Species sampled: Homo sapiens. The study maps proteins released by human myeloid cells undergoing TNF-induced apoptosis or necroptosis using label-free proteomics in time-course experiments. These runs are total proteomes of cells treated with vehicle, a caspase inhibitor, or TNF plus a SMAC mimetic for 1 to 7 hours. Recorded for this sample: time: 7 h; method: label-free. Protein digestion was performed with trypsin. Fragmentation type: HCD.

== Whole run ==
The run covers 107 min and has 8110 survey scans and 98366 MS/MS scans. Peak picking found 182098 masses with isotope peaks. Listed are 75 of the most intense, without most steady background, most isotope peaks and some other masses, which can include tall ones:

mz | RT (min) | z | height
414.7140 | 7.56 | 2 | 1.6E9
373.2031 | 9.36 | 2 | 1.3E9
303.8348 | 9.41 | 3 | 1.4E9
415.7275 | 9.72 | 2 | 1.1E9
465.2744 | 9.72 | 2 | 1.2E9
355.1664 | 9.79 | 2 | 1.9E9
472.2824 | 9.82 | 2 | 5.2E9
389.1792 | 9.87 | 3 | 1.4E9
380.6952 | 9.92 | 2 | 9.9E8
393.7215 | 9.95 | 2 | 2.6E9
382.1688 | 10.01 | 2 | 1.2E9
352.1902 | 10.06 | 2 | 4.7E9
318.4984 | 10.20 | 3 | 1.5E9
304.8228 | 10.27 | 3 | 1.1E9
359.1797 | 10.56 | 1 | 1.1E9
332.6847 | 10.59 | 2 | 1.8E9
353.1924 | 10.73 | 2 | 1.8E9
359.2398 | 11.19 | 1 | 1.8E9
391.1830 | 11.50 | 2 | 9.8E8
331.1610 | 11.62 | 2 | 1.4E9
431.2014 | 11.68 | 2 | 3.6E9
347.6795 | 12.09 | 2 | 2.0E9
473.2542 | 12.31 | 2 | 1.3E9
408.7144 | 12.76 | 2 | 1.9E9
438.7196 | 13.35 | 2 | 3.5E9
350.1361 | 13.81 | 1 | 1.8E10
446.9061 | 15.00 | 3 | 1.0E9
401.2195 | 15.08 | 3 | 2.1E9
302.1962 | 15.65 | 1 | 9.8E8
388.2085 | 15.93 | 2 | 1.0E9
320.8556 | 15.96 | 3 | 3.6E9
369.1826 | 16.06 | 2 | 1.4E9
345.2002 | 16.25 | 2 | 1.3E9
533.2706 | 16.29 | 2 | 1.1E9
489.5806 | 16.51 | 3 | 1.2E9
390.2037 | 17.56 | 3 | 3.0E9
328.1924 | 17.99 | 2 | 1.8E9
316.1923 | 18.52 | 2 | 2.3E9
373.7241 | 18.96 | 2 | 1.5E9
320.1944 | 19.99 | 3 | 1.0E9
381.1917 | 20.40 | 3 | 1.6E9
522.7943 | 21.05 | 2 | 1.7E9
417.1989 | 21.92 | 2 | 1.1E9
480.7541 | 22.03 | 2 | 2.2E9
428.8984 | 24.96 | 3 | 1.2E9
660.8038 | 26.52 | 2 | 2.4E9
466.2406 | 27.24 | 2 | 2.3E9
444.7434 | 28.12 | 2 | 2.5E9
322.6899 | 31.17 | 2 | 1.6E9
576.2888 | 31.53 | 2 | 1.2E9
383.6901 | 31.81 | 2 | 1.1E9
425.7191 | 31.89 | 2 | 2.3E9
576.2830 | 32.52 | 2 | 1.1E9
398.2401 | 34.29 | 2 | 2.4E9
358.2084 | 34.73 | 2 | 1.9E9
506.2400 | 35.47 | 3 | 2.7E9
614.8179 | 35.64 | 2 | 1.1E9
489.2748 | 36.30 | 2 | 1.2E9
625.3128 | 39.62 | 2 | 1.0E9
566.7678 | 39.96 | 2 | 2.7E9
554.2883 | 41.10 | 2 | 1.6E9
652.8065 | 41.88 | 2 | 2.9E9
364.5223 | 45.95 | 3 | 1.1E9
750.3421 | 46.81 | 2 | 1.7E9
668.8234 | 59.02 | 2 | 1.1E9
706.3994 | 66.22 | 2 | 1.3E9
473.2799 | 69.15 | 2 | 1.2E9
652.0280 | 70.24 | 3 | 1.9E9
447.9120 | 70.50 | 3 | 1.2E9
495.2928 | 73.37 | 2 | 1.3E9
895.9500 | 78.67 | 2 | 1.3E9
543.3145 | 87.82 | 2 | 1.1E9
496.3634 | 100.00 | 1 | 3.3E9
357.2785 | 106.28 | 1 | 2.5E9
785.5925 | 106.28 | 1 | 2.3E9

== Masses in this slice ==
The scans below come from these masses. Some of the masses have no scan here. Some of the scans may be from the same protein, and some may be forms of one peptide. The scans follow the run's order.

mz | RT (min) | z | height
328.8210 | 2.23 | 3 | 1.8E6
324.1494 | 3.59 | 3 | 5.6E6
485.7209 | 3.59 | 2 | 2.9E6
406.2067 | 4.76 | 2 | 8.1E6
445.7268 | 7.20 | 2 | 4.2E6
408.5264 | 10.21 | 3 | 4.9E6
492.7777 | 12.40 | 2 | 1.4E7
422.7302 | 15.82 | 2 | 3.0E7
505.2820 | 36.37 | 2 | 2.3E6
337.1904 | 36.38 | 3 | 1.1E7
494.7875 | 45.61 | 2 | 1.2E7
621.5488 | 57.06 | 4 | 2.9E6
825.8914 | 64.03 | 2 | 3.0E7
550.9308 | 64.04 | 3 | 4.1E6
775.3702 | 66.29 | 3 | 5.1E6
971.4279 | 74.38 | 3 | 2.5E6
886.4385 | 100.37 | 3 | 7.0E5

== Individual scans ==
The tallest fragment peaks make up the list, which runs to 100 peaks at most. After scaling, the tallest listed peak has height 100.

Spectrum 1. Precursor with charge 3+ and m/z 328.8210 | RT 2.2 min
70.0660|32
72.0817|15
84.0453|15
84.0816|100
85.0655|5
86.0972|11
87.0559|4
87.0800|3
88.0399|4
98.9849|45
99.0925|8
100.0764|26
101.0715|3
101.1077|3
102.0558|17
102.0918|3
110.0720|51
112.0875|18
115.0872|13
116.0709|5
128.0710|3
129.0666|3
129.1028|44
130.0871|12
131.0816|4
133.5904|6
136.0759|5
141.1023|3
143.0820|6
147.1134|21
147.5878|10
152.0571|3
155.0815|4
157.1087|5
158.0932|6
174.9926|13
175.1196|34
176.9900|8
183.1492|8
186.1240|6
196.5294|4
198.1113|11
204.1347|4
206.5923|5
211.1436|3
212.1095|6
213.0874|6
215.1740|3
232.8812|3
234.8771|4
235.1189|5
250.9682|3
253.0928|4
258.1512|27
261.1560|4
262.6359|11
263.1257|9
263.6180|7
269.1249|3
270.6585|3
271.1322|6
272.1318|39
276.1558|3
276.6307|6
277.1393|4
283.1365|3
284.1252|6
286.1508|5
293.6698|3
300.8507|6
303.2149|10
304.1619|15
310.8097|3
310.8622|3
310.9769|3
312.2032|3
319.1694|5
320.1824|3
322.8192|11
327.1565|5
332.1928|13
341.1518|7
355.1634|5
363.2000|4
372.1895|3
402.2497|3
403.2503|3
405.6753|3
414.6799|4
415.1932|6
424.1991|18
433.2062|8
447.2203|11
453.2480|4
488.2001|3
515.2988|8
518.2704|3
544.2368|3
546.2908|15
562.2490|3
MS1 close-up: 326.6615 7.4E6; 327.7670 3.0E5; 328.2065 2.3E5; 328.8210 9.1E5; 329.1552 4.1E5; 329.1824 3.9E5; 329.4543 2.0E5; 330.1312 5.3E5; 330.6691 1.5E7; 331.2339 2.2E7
Best match: HREEEER
Certainty: low, 40%
Other possibilities: REHEEER (very low, 35%); RHEEEER (very low, 15%)
The evidence is split between these peptides.
Source protein: Mannosyl-oligosaccharide 1,2-alpha-mannosidase IB (MAN1A2, O60476), if the peptide is right
Fragment matches, taking the likeliest candidate:
  84.05 imm E-18
  102.06 imm E
  110.07 imm H
  112.09 imm R-17
  147.59 b2^2
  157.11 y1-18
  158.09 y1-17
  175.12 y1
  212.11 b3^2
  276.16 b2-18
  276.63 b4^2
  277.14 b2-17
  283.14 y6^3
  286.15 y2-18
  304.16 y2
  322.82 p-18^3
  341.15 b5^2
  405.68 b6^2
  415.19 y3-18
  424.20 y6^2
  433.21 y3
  544.24 y4-18
  562.25 y4

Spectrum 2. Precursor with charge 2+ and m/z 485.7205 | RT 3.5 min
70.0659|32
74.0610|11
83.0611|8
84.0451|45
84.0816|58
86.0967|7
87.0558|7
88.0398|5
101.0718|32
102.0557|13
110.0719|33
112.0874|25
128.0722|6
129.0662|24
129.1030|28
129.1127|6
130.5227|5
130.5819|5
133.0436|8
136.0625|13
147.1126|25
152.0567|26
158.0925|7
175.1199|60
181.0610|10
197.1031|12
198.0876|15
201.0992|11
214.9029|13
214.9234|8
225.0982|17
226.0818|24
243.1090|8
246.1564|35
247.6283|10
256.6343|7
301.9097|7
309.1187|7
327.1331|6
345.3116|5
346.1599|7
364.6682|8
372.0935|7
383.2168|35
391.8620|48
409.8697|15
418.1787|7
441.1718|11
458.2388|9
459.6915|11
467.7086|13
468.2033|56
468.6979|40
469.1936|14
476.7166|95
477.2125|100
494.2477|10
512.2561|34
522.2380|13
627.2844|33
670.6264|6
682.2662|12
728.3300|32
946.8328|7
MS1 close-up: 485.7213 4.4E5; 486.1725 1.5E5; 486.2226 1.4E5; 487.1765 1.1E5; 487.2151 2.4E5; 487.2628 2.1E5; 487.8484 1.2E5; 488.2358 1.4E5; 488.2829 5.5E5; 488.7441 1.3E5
Best match: QNTDEHAR
Certainty: very high, 99%
Other possibilities: n/a
Source protein: Dolichyl-diphosphooligosaccharide--protein glycosyltransferase subunit STT3B (STT3B, Q8TCJ2)
Fragment matches:
  74.06 imm T
  84.05 imm E-18
  87.06 imm N
  88.04 imm D
  101.07 a1
  102.06 imm E
  110.07 imm H
  112.09 imm R-17
  129.11 imm R
  158.09 y1-17
  175.12 y1
  225.10 b2-18
  226.08 b2-17
  243.11 b2
  246.16 y2
  247.63 y4-18^2
  256.63 y4^2
  327.13 b3-17
  364.67 y6^2
  383.22 y3
  441.17 b4-18
  476.72 p-18^2
  477.21 p-17^2
  494.25 y4-18
  512.26 y4
  627.28 y5
  728.33 y6

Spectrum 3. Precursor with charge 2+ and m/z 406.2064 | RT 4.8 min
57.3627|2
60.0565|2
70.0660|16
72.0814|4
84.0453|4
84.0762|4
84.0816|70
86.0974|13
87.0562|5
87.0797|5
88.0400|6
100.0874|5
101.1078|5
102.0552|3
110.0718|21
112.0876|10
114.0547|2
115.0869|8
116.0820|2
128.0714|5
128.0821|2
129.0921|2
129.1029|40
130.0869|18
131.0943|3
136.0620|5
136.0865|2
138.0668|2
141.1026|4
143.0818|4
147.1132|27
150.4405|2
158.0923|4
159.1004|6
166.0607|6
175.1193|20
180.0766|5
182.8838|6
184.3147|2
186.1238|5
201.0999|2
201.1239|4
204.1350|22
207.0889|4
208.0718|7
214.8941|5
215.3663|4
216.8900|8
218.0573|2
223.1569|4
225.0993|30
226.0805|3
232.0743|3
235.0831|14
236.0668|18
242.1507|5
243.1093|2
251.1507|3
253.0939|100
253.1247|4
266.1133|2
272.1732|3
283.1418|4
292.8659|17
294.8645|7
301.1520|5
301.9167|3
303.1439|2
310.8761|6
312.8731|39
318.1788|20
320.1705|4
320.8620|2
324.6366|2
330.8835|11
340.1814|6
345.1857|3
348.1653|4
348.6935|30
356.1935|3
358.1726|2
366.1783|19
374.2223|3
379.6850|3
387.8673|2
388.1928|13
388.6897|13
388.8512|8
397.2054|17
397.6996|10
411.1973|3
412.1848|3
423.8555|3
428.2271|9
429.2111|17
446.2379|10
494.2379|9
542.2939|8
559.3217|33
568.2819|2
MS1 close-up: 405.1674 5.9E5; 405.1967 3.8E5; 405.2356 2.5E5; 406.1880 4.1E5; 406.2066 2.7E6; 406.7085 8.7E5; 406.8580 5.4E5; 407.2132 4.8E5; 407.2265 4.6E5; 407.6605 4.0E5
Best match: DHIQNGK
Certainty: very high, 99%
Other possibilities: n/a
Source protein: Nucleolar RNA helicase 2 (DDX21, Q9NR30)
Fragment matches:
  84.05 imm Q-17
  84.08 imm K-17
  86.10 imm L/I
  87.06 imm N
  88.04 a1
  101.11 imm K
  110.07 imm H
  129.10 y1-18
  130.09 y1-17
  147.11 y1
  186.12 y2-18
  204.14 y2
  223.16 int(HI-28)
  225.10 a2
  235.08 b2-18
  242.15 int(IQ)
  243.11 int(QN)
  251.15 int(HI)
  253.09 b2
  301.15 y3-17
  318.18 y3
  340.18 y6-17^2
  348.17 b3-18
  348.69 y6^2
  356.19 int(IQN)
  366.18 b3
  397.21 p-18^2
  428.23 y4-18
  429.21 y4-17
  446.24 y4
  494.24 b4
  542.29 y5-17
  559.32 y5

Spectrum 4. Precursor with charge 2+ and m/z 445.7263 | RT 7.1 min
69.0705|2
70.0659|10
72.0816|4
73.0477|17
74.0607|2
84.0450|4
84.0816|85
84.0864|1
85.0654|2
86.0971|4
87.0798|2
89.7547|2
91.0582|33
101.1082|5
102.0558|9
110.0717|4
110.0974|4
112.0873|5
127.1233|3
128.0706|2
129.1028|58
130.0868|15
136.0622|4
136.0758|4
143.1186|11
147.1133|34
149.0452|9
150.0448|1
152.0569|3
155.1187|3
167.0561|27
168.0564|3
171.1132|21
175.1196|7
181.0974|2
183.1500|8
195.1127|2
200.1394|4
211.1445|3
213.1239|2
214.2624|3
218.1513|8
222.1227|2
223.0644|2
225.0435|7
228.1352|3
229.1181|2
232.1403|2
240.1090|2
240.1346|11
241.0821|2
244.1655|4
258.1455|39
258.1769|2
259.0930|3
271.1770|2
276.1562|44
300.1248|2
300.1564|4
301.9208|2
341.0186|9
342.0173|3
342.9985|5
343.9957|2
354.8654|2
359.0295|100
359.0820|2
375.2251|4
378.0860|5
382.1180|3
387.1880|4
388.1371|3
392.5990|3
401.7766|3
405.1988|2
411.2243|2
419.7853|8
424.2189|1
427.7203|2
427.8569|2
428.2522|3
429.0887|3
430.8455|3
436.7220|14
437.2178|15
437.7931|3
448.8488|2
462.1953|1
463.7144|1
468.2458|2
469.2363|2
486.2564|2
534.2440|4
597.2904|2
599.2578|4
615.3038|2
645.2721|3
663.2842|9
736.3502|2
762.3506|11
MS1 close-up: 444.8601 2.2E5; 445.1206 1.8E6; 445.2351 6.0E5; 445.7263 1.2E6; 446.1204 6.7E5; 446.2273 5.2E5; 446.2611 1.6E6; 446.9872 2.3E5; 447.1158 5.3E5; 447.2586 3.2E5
Best match: KVEEEEK
Certainty: very high, 99%
Other possibilities: n/a
Source protein: GRB10-interacting GYF protein 2 (GIGYF2, Q6Y7W6)
Fragment matches:
  72.08 imm V
  84.05 imm E-18
  84.08 imm K-17
  101.11 a1
  102.06 imm E
  129.10 y1-18
  130.09 y1-17
  147.11 y1
  211.14 b2-17
  258.15 y2-18
  276.16 y2
  387.19 y3-18
  388.14 int(EEE)
  405.20 y3
  436.72 p-18^2
  437.22 p-17^2
  468.25 b4-18
  486.26 b4
  534.24 y4
  597.29 b5-18
  615.30 b5
  645.27 y5-18
  663.28 y5
  762.35 y6

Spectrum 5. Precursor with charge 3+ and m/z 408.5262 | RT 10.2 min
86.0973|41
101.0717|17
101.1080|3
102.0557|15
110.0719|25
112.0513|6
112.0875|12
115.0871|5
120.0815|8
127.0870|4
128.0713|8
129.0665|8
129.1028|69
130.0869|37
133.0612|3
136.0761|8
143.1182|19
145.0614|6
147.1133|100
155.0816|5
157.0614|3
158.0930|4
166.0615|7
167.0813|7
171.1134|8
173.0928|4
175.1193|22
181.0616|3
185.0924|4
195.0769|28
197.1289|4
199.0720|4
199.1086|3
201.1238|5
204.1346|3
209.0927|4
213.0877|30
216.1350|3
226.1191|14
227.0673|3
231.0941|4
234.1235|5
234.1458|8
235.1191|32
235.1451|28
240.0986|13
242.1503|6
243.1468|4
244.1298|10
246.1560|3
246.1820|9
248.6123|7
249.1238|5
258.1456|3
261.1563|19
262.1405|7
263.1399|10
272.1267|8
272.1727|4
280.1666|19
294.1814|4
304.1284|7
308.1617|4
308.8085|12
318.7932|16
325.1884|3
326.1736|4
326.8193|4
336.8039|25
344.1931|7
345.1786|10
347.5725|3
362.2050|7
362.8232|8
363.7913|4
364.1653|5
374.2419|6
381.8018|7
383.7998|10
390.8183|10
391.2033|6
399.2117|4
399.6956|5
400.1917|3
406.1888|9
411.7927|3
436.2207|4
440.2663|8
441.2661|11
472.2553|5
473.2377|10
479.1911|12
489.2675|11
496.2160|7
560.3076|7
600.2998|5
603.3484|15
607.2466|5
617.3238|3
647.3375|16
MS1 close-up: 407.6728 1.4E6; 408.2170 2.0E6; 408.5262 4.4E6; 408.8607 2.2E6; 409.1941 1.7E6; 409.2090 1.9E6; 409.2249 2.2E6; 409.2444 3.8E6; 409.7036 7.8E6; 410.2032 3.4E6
Best match: PHEDQQDINK
Certainty: very high, 99%
Other possibilities: n/a
Source protein: Erbin (ERBIN, Q96RT1)
Fragment matches:
  86.10 imm L/I
  101.07 imm Q
  101.11 imm K
  102.06 imm E
  110.07 imm H
  129.10 y1-18
  130.09 y1-17
  147.11 y1
  231.09 b4-18^2
  235.12 b2
  240.10 b4^2
  243.15 y2-18
  244.13 y2-17
  261.16 y2
  304.13 b5^2
  364.17 b3
  374.24 y3
  479.19 b4
  489.27 y4
  600.30 y5-17
  607.25 b5
  617.32 y5

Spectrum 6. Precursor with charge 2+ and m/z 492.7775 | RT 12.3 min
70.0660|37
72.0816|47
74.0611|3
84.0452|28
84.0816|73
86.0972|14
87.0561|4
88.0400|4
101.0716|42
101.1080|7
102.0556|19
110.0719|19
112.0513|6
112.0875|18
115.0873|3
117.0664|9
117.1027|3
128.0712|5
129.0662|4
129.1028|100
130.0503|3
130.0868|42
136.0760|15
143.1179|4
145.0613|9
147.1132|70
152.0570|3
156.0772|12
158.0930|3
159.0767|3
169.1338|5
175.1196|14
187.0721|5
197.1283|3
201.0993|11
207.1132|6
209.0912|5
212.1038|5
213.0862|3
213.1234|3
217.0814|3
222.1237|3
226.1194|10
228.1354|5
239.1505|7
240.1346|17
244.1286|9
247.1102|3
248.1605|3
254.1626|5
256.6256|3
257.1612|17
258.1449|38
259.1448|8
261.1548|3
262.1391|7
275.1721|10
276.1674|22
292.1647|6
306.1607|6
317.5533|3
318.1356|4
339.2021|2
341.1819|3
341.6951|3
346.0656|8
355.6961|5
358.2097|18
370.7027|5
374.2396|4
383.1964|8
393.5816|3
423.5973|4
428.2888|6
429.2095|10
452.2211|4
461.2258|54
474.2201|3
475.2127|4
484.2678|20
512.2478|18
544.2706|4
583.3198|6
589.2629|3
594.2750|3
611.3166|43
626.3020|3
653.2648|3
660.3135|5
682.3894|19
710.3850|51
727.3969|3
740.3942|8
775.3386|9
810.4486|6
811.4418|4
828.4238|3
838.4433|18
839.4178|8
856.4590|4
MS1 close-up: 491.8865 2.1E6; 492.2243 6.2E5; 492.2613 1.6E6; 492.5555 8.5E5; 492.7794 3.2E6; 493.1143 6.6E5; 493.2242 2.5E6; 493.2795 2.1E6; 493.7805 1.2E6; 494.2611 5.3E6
Best match: PREEVVQK
Certainty: low, 55%
Other possibilities: n/a
Source protein: Eukaryotic translation initiation factor 4H (EIF4H, Q15056), if the peptide is right
Fragment matches:
  70.07 imm P
  72.08 imm V
  84.05 imm E-18
  84.08 imm K-17
  101.07 imm Q
  101.11 imm K
  102.06 imm E
  112.09 imm R-17
  129.10 y1-18
  130.09 y1-17
  147.11 y1
  254.16 b2
  256.63 b4^2
  257.16 y2-18
  258.14 y2-17
  275.17 y2
  306.16 b5^2
  355.70 b6^2
  374.24 y3
  484.27 p-17^2
  512.25 b4
  583.32 a5
  611.32 b5
  682.39 a6
  710.39 b6
  810.45 a7
  838.44 b7

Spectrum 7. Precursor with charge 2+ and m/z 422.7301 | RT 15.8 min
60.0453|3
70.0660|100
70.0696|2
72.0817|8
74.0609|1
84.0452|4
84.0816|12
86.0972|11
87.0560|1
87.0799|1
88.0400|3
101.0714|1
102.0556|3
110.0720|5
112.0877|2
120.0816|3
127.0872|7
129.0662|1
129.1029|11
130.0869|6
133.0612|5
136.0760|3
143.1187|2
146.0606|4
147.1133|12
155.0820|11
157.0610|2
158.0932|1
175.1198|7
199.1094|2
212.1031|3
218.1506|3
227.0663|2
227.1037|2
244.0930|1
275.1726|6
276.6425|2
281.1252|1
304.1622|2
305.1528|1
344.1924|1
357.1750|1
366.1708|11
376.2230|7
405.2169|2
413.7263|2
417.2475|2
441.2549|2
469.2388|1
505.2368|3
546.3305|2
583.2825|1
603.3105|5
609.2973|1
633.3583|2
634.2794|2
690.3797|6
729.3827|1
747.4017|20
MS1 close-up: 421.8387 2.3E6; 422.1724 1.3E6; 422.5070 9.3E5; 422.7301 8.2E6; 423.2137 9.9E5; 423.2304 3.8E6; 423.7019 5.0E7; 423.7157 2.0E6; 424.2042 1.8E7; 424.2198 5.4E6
Best match: PGGSGLTGAK
Certainty: very high, 99%
Other possibilities: n/a
Source protein: Exosome complex component RRP43 (EXOSC8, Q96B26)
Fragment matches:
  60.05 imm S
  70.07 imm P
  74.06 imm T
  84.08 imm K-17
  86.10 imm L/I
  101.07 int(GA-28)
  127.09 a2
  129.07 int(GA)
  129.10 y1-18
  130.09 y1-17
  147.11 y1
  155.08 b2
  212.10 b3
  218.15 y2
  275.17 y3
  281.13 b4-18
  376.22 y4
  413.73 p-18^2
  469.24 b6
  546.33 y6
  609.30 b8-18
  633.36 y7
  690.38 y8
  747.40 y9

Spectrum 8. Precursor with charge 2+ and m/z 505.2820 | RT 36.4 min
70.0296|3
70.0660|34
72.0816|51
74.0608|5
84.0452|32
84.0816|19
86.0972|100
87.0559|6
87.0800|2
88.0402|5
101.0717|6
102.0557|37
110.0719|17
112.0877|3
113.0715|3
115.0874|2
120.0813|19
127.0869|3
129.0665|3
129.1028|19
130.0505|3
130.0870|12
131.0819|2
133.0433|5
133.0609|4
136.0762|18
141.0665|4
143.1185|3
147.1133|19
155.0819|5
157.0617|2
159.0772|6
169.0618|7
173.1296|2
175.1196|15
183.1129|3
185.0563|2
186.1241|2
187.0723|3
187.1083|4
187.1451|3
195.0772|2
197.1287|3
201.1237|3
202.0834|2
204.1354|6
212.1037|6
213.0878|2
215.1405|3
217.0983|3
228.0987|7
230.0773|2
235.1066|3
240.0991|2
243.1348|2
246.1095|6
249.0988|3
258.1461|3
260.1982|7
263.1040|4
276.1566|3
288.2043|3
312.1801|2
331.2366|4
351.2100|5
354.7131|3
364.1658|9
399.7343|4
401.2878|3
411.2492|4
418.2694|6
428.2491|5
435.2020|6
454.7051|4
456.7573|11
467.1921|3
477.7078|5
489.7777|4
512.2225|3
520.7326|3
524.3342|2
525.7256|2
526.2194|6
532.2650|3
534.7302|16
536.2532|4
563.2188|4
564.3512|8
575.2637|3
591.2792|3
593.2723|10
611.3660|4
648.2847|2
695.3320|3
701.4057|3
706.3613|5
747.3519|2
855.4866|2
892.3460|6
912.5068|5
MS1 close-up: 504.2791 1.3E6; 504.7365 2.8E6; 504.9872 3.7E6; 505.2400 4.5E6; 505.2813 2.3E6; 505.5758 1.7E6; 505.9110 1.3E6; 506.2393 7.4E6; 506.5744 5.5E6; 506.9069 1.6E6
Best match: PGGPHYILR
Certainty: very high, 98%
Other possibilities: n/a
Source protein: Delta-1-pyrroline-5-carboxylate dehydrogenase, mitochondrial (ALDH4A1, P30038)
Fragment matches:
  70.07 imm P
  86.10 imm L/I
  110.07 imm H
  112.09 imm R-17
  127.09 a2
  136.08 imm Y
  155.08 b2
  175.12 y1
  212.10 b3
  288.20 y2
  351.21 y5^2
  399.73 y6^2
  401.29 y3
  428.25 y7^2
  456.76 y8^2
  564.35 y4
  701.41 y5
  855.49 y7
  912.51 y8

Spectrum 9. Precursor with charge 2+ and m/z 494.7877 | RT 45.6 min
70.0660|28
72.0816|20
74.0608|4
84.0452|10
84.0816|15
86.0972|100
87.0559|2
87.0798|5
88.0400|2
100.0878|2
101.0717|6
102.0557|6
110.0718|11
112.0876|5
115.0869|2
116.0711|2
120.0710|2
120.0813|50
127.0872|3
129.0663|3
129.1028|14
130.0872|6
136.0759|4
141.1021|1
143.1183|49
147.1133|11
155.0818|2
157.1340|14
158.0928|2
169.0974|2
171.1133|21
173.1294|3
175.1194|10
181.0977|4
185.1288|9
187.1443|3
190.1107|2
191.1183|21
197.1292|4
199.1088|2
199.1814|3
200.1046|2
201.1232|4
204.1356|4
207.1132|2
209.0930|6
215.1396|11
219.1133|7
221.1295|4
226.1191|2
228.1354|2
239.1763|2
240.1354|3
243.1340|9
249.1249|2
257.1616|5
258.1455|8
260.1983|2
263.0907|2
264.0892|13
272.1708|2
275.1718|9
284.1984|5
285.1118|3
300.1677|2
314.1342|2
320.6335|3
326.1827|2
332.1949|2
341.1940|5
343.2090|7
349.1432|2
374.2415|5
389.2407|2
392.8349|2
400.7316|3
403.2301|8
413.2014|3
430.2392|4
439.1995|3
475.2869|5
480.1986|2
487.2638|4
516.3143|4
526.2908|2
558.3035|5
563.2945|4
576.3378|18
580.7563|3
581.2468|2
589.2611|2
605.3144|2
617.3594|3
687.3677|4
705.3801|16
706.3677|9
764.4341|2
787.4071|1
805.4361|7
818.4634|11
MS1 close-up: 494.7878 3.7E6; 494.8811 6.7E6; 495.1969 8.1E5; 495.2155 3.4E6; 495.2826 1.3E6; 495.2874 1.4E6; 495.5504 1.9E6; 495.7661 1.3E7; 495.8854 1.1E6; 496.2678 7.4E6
Best match: GLLETTVQK
Certainty: very high, 99%
Other possibilities: n/a
Source protein: U4/U6.U5 tri-snRNP-associated protein 1 (SART1, O43290)
Fragment matches:
  72.08 imm V
  74.06 imm T
  84.05 imm E-18
  84.08 imm K-17
  86.10 imm L/I
  101.07 imm Q
  102.06 imm E
  129.10 y1-18
  130.09 y1-17
  143.12 a2
  147.11 y1
  171.11 b2
  257.16 y2-18
  258.15 y2-17
  275.17 y2
  284.20 b3
  374.24 y3
  400.73 y7-18^2
  475.29 y4
  576.34 y5
  687.37 y6-18
  705.38 y6
  818.46 y7

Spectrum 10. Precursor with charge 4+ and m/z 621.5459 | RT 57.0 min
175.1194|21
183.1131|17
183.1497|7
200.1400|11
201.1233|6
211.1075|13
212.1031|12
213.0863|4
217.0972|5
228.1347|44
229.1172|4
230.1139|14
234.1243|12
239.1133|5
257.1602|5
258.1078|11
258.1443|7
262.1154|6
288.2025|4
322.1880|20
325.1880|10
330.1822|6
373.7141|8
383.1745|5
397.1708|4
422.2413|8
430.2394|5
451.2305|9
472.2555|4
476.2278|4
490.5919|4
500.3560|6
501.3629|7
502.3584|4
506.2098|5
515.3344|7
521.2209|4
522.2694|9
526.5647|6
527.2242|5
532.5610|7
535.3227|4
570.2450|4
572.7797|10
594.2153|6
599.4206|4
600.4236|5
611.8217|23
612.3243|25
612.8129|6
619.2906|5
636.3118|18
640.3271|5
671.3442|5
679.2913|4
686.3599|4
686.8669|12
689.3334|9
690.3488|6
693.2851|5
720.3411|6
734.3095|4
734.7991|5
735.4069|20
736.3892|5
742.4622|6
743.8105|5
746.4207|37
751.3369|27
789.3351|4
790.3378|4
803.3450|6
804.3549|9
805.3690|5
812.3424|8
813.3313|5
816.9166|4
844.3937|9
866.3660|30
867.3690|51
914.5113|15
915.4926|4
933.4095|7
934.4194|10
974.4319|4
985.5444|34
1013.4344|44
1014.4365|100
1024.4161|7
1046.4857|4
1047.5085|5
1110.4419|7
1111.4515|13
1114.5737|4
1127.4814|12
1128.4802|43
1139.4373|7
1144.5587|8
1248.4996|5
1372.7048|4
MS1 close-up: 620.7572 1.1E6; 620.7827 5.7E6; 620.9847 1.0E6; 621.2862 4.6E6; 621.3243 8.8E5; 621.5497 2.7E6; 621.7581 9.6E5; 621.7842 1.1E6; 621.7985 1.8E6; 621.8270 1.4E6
Best match: not identified

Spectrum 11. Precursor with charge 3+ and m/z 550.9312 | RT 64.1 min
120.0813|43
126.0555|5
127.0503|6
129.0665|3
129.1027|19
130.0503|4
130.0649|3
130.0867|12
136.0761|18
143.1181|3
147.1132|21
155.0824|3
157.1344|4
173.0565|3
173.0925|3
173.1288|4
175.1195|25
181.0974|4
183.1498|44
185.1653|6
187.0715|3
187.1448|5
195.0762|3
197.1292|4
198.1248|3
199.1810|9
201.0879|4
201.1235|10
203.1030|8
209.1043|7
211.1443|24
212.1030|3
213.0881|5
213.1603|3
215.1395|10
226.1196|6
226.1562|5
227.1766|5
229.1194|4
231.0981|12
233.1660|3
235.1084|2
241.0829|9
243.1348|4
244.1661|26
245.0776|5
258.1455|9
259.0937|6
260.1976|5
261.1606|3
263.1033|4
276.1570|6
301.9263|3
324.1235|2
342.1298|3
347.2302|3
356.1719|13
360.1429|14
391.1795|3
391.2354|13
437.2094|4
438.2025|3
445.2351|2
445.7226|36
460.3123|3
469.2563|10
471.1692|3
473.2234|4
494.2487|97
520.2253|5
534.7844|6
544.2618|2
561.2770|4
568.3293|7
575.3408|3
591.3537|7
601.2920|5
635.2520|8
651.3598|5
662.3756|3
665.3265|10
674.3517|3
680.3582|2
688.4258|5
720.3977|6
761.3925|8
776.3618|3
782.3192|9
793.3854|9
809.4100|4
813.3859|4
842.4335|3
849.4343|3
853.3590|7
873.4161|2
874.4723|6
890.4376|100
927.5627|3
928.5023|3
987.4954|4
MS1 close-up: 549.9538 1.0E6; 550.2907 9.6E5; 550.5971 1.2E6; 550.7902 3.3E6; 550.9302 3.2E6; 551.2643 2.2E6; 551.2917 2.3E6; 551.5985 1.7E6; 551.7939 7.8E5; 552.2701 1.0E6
Best match: TEEIAEEEETVFPK
Certainty: very high, 99%
Other possibilities: n/a
Source protein: Nucleolar RNA helicase 2 (DDX21, Q9NR30)
Fragment matches:
  120.08 imm F
  129.10 y1-18
  130.09 y1-17
  147.11 y1
  203.10 a2
  213.09 b2-18
  226.16 y2-18
  231.10 b2
  244.17 y2
  342.13 b3-18
  360.14 b3
  391.24 y3
  473.22 b4
  544.26 b5
  591.35 y5
  720.40 y6
  849.43 y7

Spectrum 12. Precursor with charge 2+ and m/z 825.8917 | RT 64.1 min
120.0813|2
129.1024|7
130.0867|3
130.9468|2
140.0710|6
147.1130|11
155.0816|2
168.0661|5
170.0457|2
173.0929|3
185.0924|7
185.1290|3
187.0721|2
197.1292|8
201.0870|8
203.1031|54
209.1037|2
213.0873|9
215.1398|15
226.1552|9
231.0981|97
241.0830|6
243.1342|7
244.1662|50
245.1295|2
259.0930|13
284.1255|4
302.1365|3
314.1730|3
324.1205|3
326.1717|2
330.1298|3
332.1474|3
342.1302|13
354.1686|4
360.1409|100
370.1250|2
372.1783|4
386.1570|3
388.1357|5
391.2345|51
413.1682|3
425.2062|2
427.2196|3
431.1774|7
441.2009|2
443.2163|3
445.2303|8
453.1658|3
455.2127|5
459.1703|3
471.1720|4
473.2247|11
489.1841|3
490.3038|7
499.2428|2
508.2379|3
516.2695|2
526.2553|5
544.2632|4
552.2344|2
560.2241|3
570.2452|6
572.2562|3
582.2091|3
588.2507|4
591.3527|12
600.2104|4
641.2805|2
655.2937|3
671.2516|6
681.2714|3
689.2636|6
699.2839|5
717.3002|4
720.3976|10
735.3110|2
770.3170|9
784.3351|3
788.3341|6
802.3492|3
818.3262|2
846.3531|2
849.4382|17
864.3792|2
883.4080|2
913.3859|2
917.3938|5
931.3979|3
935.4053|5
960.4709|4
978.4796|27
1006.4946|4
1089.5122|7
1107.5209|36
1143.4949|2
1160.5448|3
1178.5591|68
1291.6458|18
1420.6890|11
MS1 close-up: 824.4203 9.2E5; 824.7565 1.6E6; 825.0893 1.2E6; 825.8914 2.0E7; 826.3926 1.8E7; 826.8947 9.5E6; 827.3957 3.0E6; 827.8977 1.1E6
Same neutral mass as scan 11, at another charge and at about the same time. Shared peaks include scan 11's b4, b5, y1, y2, y3, y5, y6 and y7.
Best match: TEEIAEEEETVFPK
Certainty: very high, 99%
Other possibilities: n/a
Source protein: Nucleolar RNA helicase 2 (DDX21, Q9NR30)
Fragment matches:
  120.08 imm F
  129.10 y1-18
  130.09 y1-17
  147.11 y1
  173.09 int(AE-28)
  185.13 int(IA)
  201.09 int(AE)
  203.10 a2
  213.09 b2-18
  215.14 int(EI-28)
  226.16 y2-18
  231.10 b2
  241.08 int(EE-18)
  243.13 int(EI)
  244.17 y2
  245.13 int(FP)
  259.09 int(EE)
  314.17 int(EIA)
  330.13 int(AEE)
  332.15 a3
  342.13 b3-18
  354.17 int(EEI-18)
  360.14 b3
  370.13 int(EEE-18)
  372.18 int(EEI)
  388.14 int(EEE)
  391.23 y3
  443.22 int(EEIA)
  445.23 a4
  455.21 b4-18
  459.17 int(AEEE)
  473.22 b4
  489.18 int(EEET)
  490.30 y4
  516.27 a5
  526.26 b5-18
  544.26 b5
  591.35 y5
  655.29 b6-18
  720.40 y6
  784.34 b7-18
  802.35 b7
  849.44 y7
  913.39 b8-18
  931.40 b8
  960.47 y8-18
  978.48 y8
  1089.51 y9-18
  1107.52 y9
  1160.54 y10-18
  1178.56 y10
  1291.65 y11
  1420.69 y12

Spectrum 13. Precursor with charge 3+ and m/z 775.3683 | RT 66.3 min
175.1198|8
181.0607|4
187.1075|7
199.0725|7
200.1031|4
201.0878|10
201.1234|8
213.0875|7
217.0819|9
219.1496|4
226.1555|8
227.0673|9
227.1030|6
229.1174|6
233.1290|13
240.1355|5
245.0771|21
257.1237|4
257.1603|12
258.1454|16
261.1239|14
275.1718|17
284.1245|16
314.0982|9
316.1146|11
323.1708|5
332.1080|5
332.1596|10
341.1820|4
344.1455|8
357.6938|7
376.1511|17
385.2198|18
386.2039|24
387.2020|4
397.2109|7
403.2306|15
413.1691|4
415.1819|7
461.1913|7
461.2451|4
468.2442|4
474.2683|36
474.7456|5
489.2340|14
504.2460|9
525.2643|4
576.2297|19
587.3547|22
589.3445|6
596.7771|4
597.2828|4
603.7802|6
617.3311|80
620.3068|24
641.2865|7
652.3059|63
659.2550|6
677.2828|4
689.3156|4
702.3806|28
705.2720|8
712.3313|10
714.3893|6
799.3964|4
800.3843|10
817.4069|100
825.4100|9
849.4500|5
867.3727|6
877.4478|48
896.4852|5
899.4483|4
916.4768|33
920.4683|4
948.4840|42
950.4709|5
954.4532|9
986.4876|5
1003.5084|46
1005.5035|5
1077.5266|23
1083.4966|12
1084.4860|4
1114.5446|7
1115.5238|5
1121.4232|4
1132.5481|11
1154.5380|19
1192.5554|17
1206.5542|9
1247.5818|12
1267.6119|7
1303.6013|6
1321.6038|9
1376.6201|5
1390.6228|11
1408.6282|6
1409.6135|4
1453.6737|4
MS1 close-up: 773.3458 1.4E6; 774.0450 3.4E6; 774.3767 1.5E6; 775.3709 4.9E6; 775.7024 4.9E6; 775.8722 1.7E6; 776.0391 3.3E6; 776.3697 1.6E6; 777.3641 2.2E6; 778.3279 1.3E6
Best match: KPDYLPYAEDESVDDLAQQK
Certainty: very high, 99%
Other possibilities: n/a
Source protein: U4/U6.U5 tri-snRNP-associated protein 1 (SART1, O43290)
Fragment matches:
  187.11 int(SV)
  199.07 int(ES-18)
  200.10 int(AQ)
  201.09 int(AE)
  201.12 int(DL-28)
  213.09 int(PD)
  217.08 int(ES)
  226.16 b2
  227.07 int(ED-18)
  229.12 int(DL)
  233.13 int(PY-28)
  245.08 int(ED)
  257.12 int(QQ)
  257.16 y2-18
  258.15 y2-17
  261.12 int(PY)
  275.17 y2
  314.10 int(DES-18)
  316.11 int(AED)
  323.17 b3-18
  332.11 int(DES)
  332.16 int(PYA)
  341.18 b3
  344.15 int(DDL)
  357.69 b6^2
  376.15 int(PDY)
  385.22 y3-18
  386.20 y3-17
  403.23 y3
  415.18 int(DDLA)
  474.27 y4
  474.75 b8^2
  489.23 int(PDYL)
  504.25 b4
  576.23 int(PYAED)
  587.35 y5
  596.78 b10^2
  597.28 b10^2 isotope
  617.33 b5
  702.38 y6
  705.27 int(PYAEDE)
  714.39 b6
  799.40 y7-18
  800.38 y7-17
  817.41 y7
  849.45 a7
  877.45 b7
  899.45 y8-17
  916.48 y8
  948.48 b8
  986.49 y9-17
  1003.51 y9
  1077.53 b9
  1114.54 y10-18
  1115.52 y10-17
  1132.55 y10
  1192.56 b10
  1247.58 y11
  1321.60 b11
  1376.62 y12
  1390.62 b12-18
  1408.63 b12

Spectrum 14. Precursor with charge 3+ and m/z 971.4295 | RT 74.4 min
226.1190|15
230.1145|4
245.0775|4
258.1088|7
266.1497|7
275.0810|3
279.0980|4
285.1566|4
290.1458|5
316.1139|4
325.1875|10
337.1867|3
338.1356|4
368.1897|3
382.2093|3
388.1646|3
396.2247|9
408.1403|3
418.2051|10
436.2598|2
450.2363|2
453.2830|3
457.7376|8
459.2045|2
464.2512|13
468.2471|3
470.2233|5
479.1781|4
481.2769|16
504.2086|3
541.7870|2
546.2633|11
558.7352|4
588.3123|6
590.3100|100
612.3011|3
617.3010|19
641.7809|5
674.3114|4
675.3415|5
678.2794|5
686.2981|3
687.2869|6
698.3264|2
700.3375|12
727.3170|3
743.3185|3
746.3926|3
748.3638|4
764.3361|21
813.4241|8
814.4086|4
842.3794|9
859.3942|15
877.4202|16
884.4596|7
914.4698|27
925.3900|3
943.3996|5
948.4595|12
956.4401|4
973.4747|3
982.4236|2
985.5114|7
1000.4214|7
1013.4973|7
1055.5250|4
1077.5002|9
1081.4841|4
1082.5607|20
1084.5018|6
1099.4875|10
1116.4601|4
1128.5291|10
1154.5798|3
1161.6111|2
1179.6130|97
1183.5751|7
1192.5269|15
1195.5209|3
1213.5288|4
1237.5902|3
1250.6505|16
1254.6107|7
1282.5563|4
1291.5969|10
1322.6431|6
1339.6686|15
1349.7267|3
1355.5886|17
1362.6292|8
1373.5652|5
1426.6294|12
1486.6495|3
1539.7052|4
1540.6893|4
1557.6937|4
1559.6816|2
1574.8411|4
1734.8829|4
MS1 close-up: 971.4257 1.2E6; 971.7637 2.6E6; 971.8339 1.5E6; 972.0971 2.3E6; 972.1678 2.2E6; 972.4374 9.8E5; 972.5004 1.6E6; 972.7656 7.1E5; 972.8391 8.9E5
Best match: QEPLGSDSEGVNC[+57.0215]LAYDEAIM[+15.9949]AQQDR
Certainty: very high, 99%
Other possibilities: n/a
Source protein: Ubiquitin thioesterase OTUB1 (OTUB1, Q96FW1)
Fragment matches:
  230.11 a2
  258.11 b2
  290.15 y2
  316.11 int(DEA)
  338.14 b3-17
  388.16 int(NC[+57.0215]L)
  408.14 int(YDE)
  418.21 y3
  450.24 b4-18
  459.20 int(NC[+57.0215]LA)
  468.25 b4
  470.22 int(PLGSD)
  479.18 int(AYDE)
  546.26 y4
  612.30 b6
  617.30 y5
  700.34 y6-64
  764.34 y6
  813.42 y7-64
  877.42 y7
  884.46 y8-64
  925.39 b9-18
  943.40 b9
  948.46 y8
  1000.42 b10
  1013.50 y9-64
  1077.50 y9
  1081.48 b11-18
  1099.49 b11
  1128.53 y10-64
  1192.53 y10
  1195.52 b12-18
  1213.53 b12
  1291.60 y11-64
  1355.59 y11
  1362.63 y12-64
  1373.57 b13
  1426.63 y12
  1486.65 b14
  1539.71 y13
  1557.69 b15

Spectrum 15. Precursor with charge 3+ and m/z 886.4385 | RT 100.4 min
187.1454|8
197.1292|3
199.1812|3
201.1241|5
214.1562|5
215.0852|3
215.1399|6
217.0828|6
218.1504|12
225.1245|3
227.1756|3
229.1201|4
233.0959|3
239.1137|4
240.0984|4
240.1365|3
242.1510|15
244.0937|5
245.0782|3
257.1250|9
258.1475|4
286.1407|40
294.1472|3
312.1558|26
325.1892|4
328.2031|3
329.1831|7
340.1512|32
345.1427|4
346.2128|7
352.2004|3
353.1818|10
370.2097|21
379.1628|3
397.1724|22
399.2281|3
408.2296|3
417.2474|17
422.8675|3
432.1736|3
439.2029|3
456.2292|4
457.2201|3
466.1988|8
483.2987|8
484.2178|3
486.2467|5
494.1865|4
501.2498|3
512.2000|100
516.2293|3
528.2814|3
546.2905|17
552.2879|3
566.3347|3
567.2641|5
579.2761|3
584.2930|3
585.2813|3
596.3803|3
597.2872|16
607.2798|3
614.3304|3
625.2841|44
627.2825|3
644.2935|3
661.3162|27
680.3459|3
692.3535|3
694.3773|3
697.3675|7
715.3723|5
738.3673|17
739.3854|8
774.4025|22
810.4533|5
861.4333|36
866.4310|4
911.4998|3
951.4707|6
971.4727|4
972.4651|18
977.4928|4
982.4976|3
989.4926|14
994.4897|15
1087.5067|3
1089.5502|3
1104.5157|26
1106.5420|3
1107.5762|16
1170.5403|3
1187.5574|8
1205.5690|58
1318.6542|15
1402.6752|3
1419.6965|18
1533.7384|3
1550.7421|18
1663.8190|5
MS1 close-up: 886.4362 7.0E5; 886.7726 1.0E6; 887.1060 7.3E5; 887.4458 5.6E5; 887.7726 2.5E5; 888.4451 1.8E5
Best match: [-17.0265]-QDIGDILQQIMTITDQSLDEAQAK
Certainty: very high, 99%
Other possibilities: n/a
Source protein: Pre-B-cell leukemia transcription factor 2 (PBX2, P40425)
Fragment matches:
  187.15 int(TI-28)
  197.13 int(TI-18)
  199.18 int(IL-28)
  201.12 y2-17
  214.16 int(LQ-28)
  215.09 int(MT-18)
  215.14 int(TI)
  217.08 int(TD)
  218.15 y2
  227.18 int(IL)
  229.12 int(DI)
  233.10 int(MT)
  242.15 int(LQ)
  244.09 int(DQ)
  245.08 int(DE)
  257.13 int(QQ)
  286.14 int(DIG)
  312.16 a3
  329.18 y3-17
  340.15 b3
  345.14 int(TDQ)
  346.21 y3
  370.21 int(LQQ)
  379.16 b4-18
  397.17 b4
  399.23 int(IGDI)
  417.25 y4
  432.17 int(TDQS)
  486.25 y9-18^2
  494.19 b5-18
  501.25 int(QQIM)
  512.20 b5
  528.28 y5-18
  546.29 y5
  597.29 a6
  607.28 b6-18
  625.28 b6
  644.29 y6-17
  661.32 y6
  738.37 b7
  774.40 y7
  861.43 y8
  866.43 b8
  951.47 y17-18^2
  971.47 y9-18
  972.47 y9-17
  989.49 y9
  994.49 b9
  1089.55 b10-18
  1104.52 y10
  1107.58 b10
  1187.56 y11-18
  1205.57 y11
  1318.65 y12
  1402.68 y13-17
  1419.70 y13
  1550.74 y14
  1663.82 y15

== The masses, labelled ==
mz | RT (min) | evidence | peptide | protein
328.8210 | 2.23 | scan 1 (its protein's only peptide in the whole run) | HREEEER (only a guess) | MAN1A2, if the peptide is right (rests on one peptide)
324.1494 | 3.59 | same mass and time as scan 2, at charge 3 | QNTDEHAR | STT3B
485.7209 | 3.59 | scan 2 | QNTDEHAR | STT3B
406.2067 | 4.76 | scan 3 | DHIQNGK | DDX21
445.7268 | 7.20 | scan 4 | KVEEEEK | GIGYF2
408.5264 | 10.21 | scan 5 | PHEDQQDINK | ERBIN
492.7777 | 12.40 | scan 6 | PREEVVQK (uncertain) | EIF4H, if the peptide is right
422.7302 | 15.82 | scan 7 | PGGSGLTGAK | EXOSC8
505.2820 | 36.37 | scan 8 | PGGPHYILR | ALDH4A1
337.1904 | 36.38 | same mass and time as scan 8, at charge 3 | PGGPHYILR | ALDH4A1
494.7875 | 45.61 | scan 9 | GLLETTVQK | SART1
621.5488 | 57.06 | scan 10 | no label | -
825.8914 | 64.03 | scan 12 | TEEIAEEEETVFPK | DDX21
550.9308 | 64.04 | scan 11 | TEEIAEEEETVFPK | DDX21
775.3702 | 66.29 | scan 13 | KPDYLPYAEDESVDDLAQQK | SART1
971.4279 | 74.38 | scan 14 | QEPLGSDSEGVNC[+57.0215]LAYDEAIM[+15.9949]AQQDR | OTUB1
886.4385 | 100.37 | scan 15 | [-17.0265]-QDIGDILQQIMTITDQSLDEAQAK | PBX2

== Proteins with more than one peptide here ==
- Scans 3, 11 and 12: 2 peptides of Nucleolar RNA helicase 2 (DDX21, Q9NR30). These scans cover residues 41-54 and 321-327 of its 783 residues.
- Scans 9 and 13: 2 peptides of U4/U6.U5 tri-snRNP-associated protein 1 (SART1, O43290). These scans cover residues 310-329 and 649-657 of its 800 residues.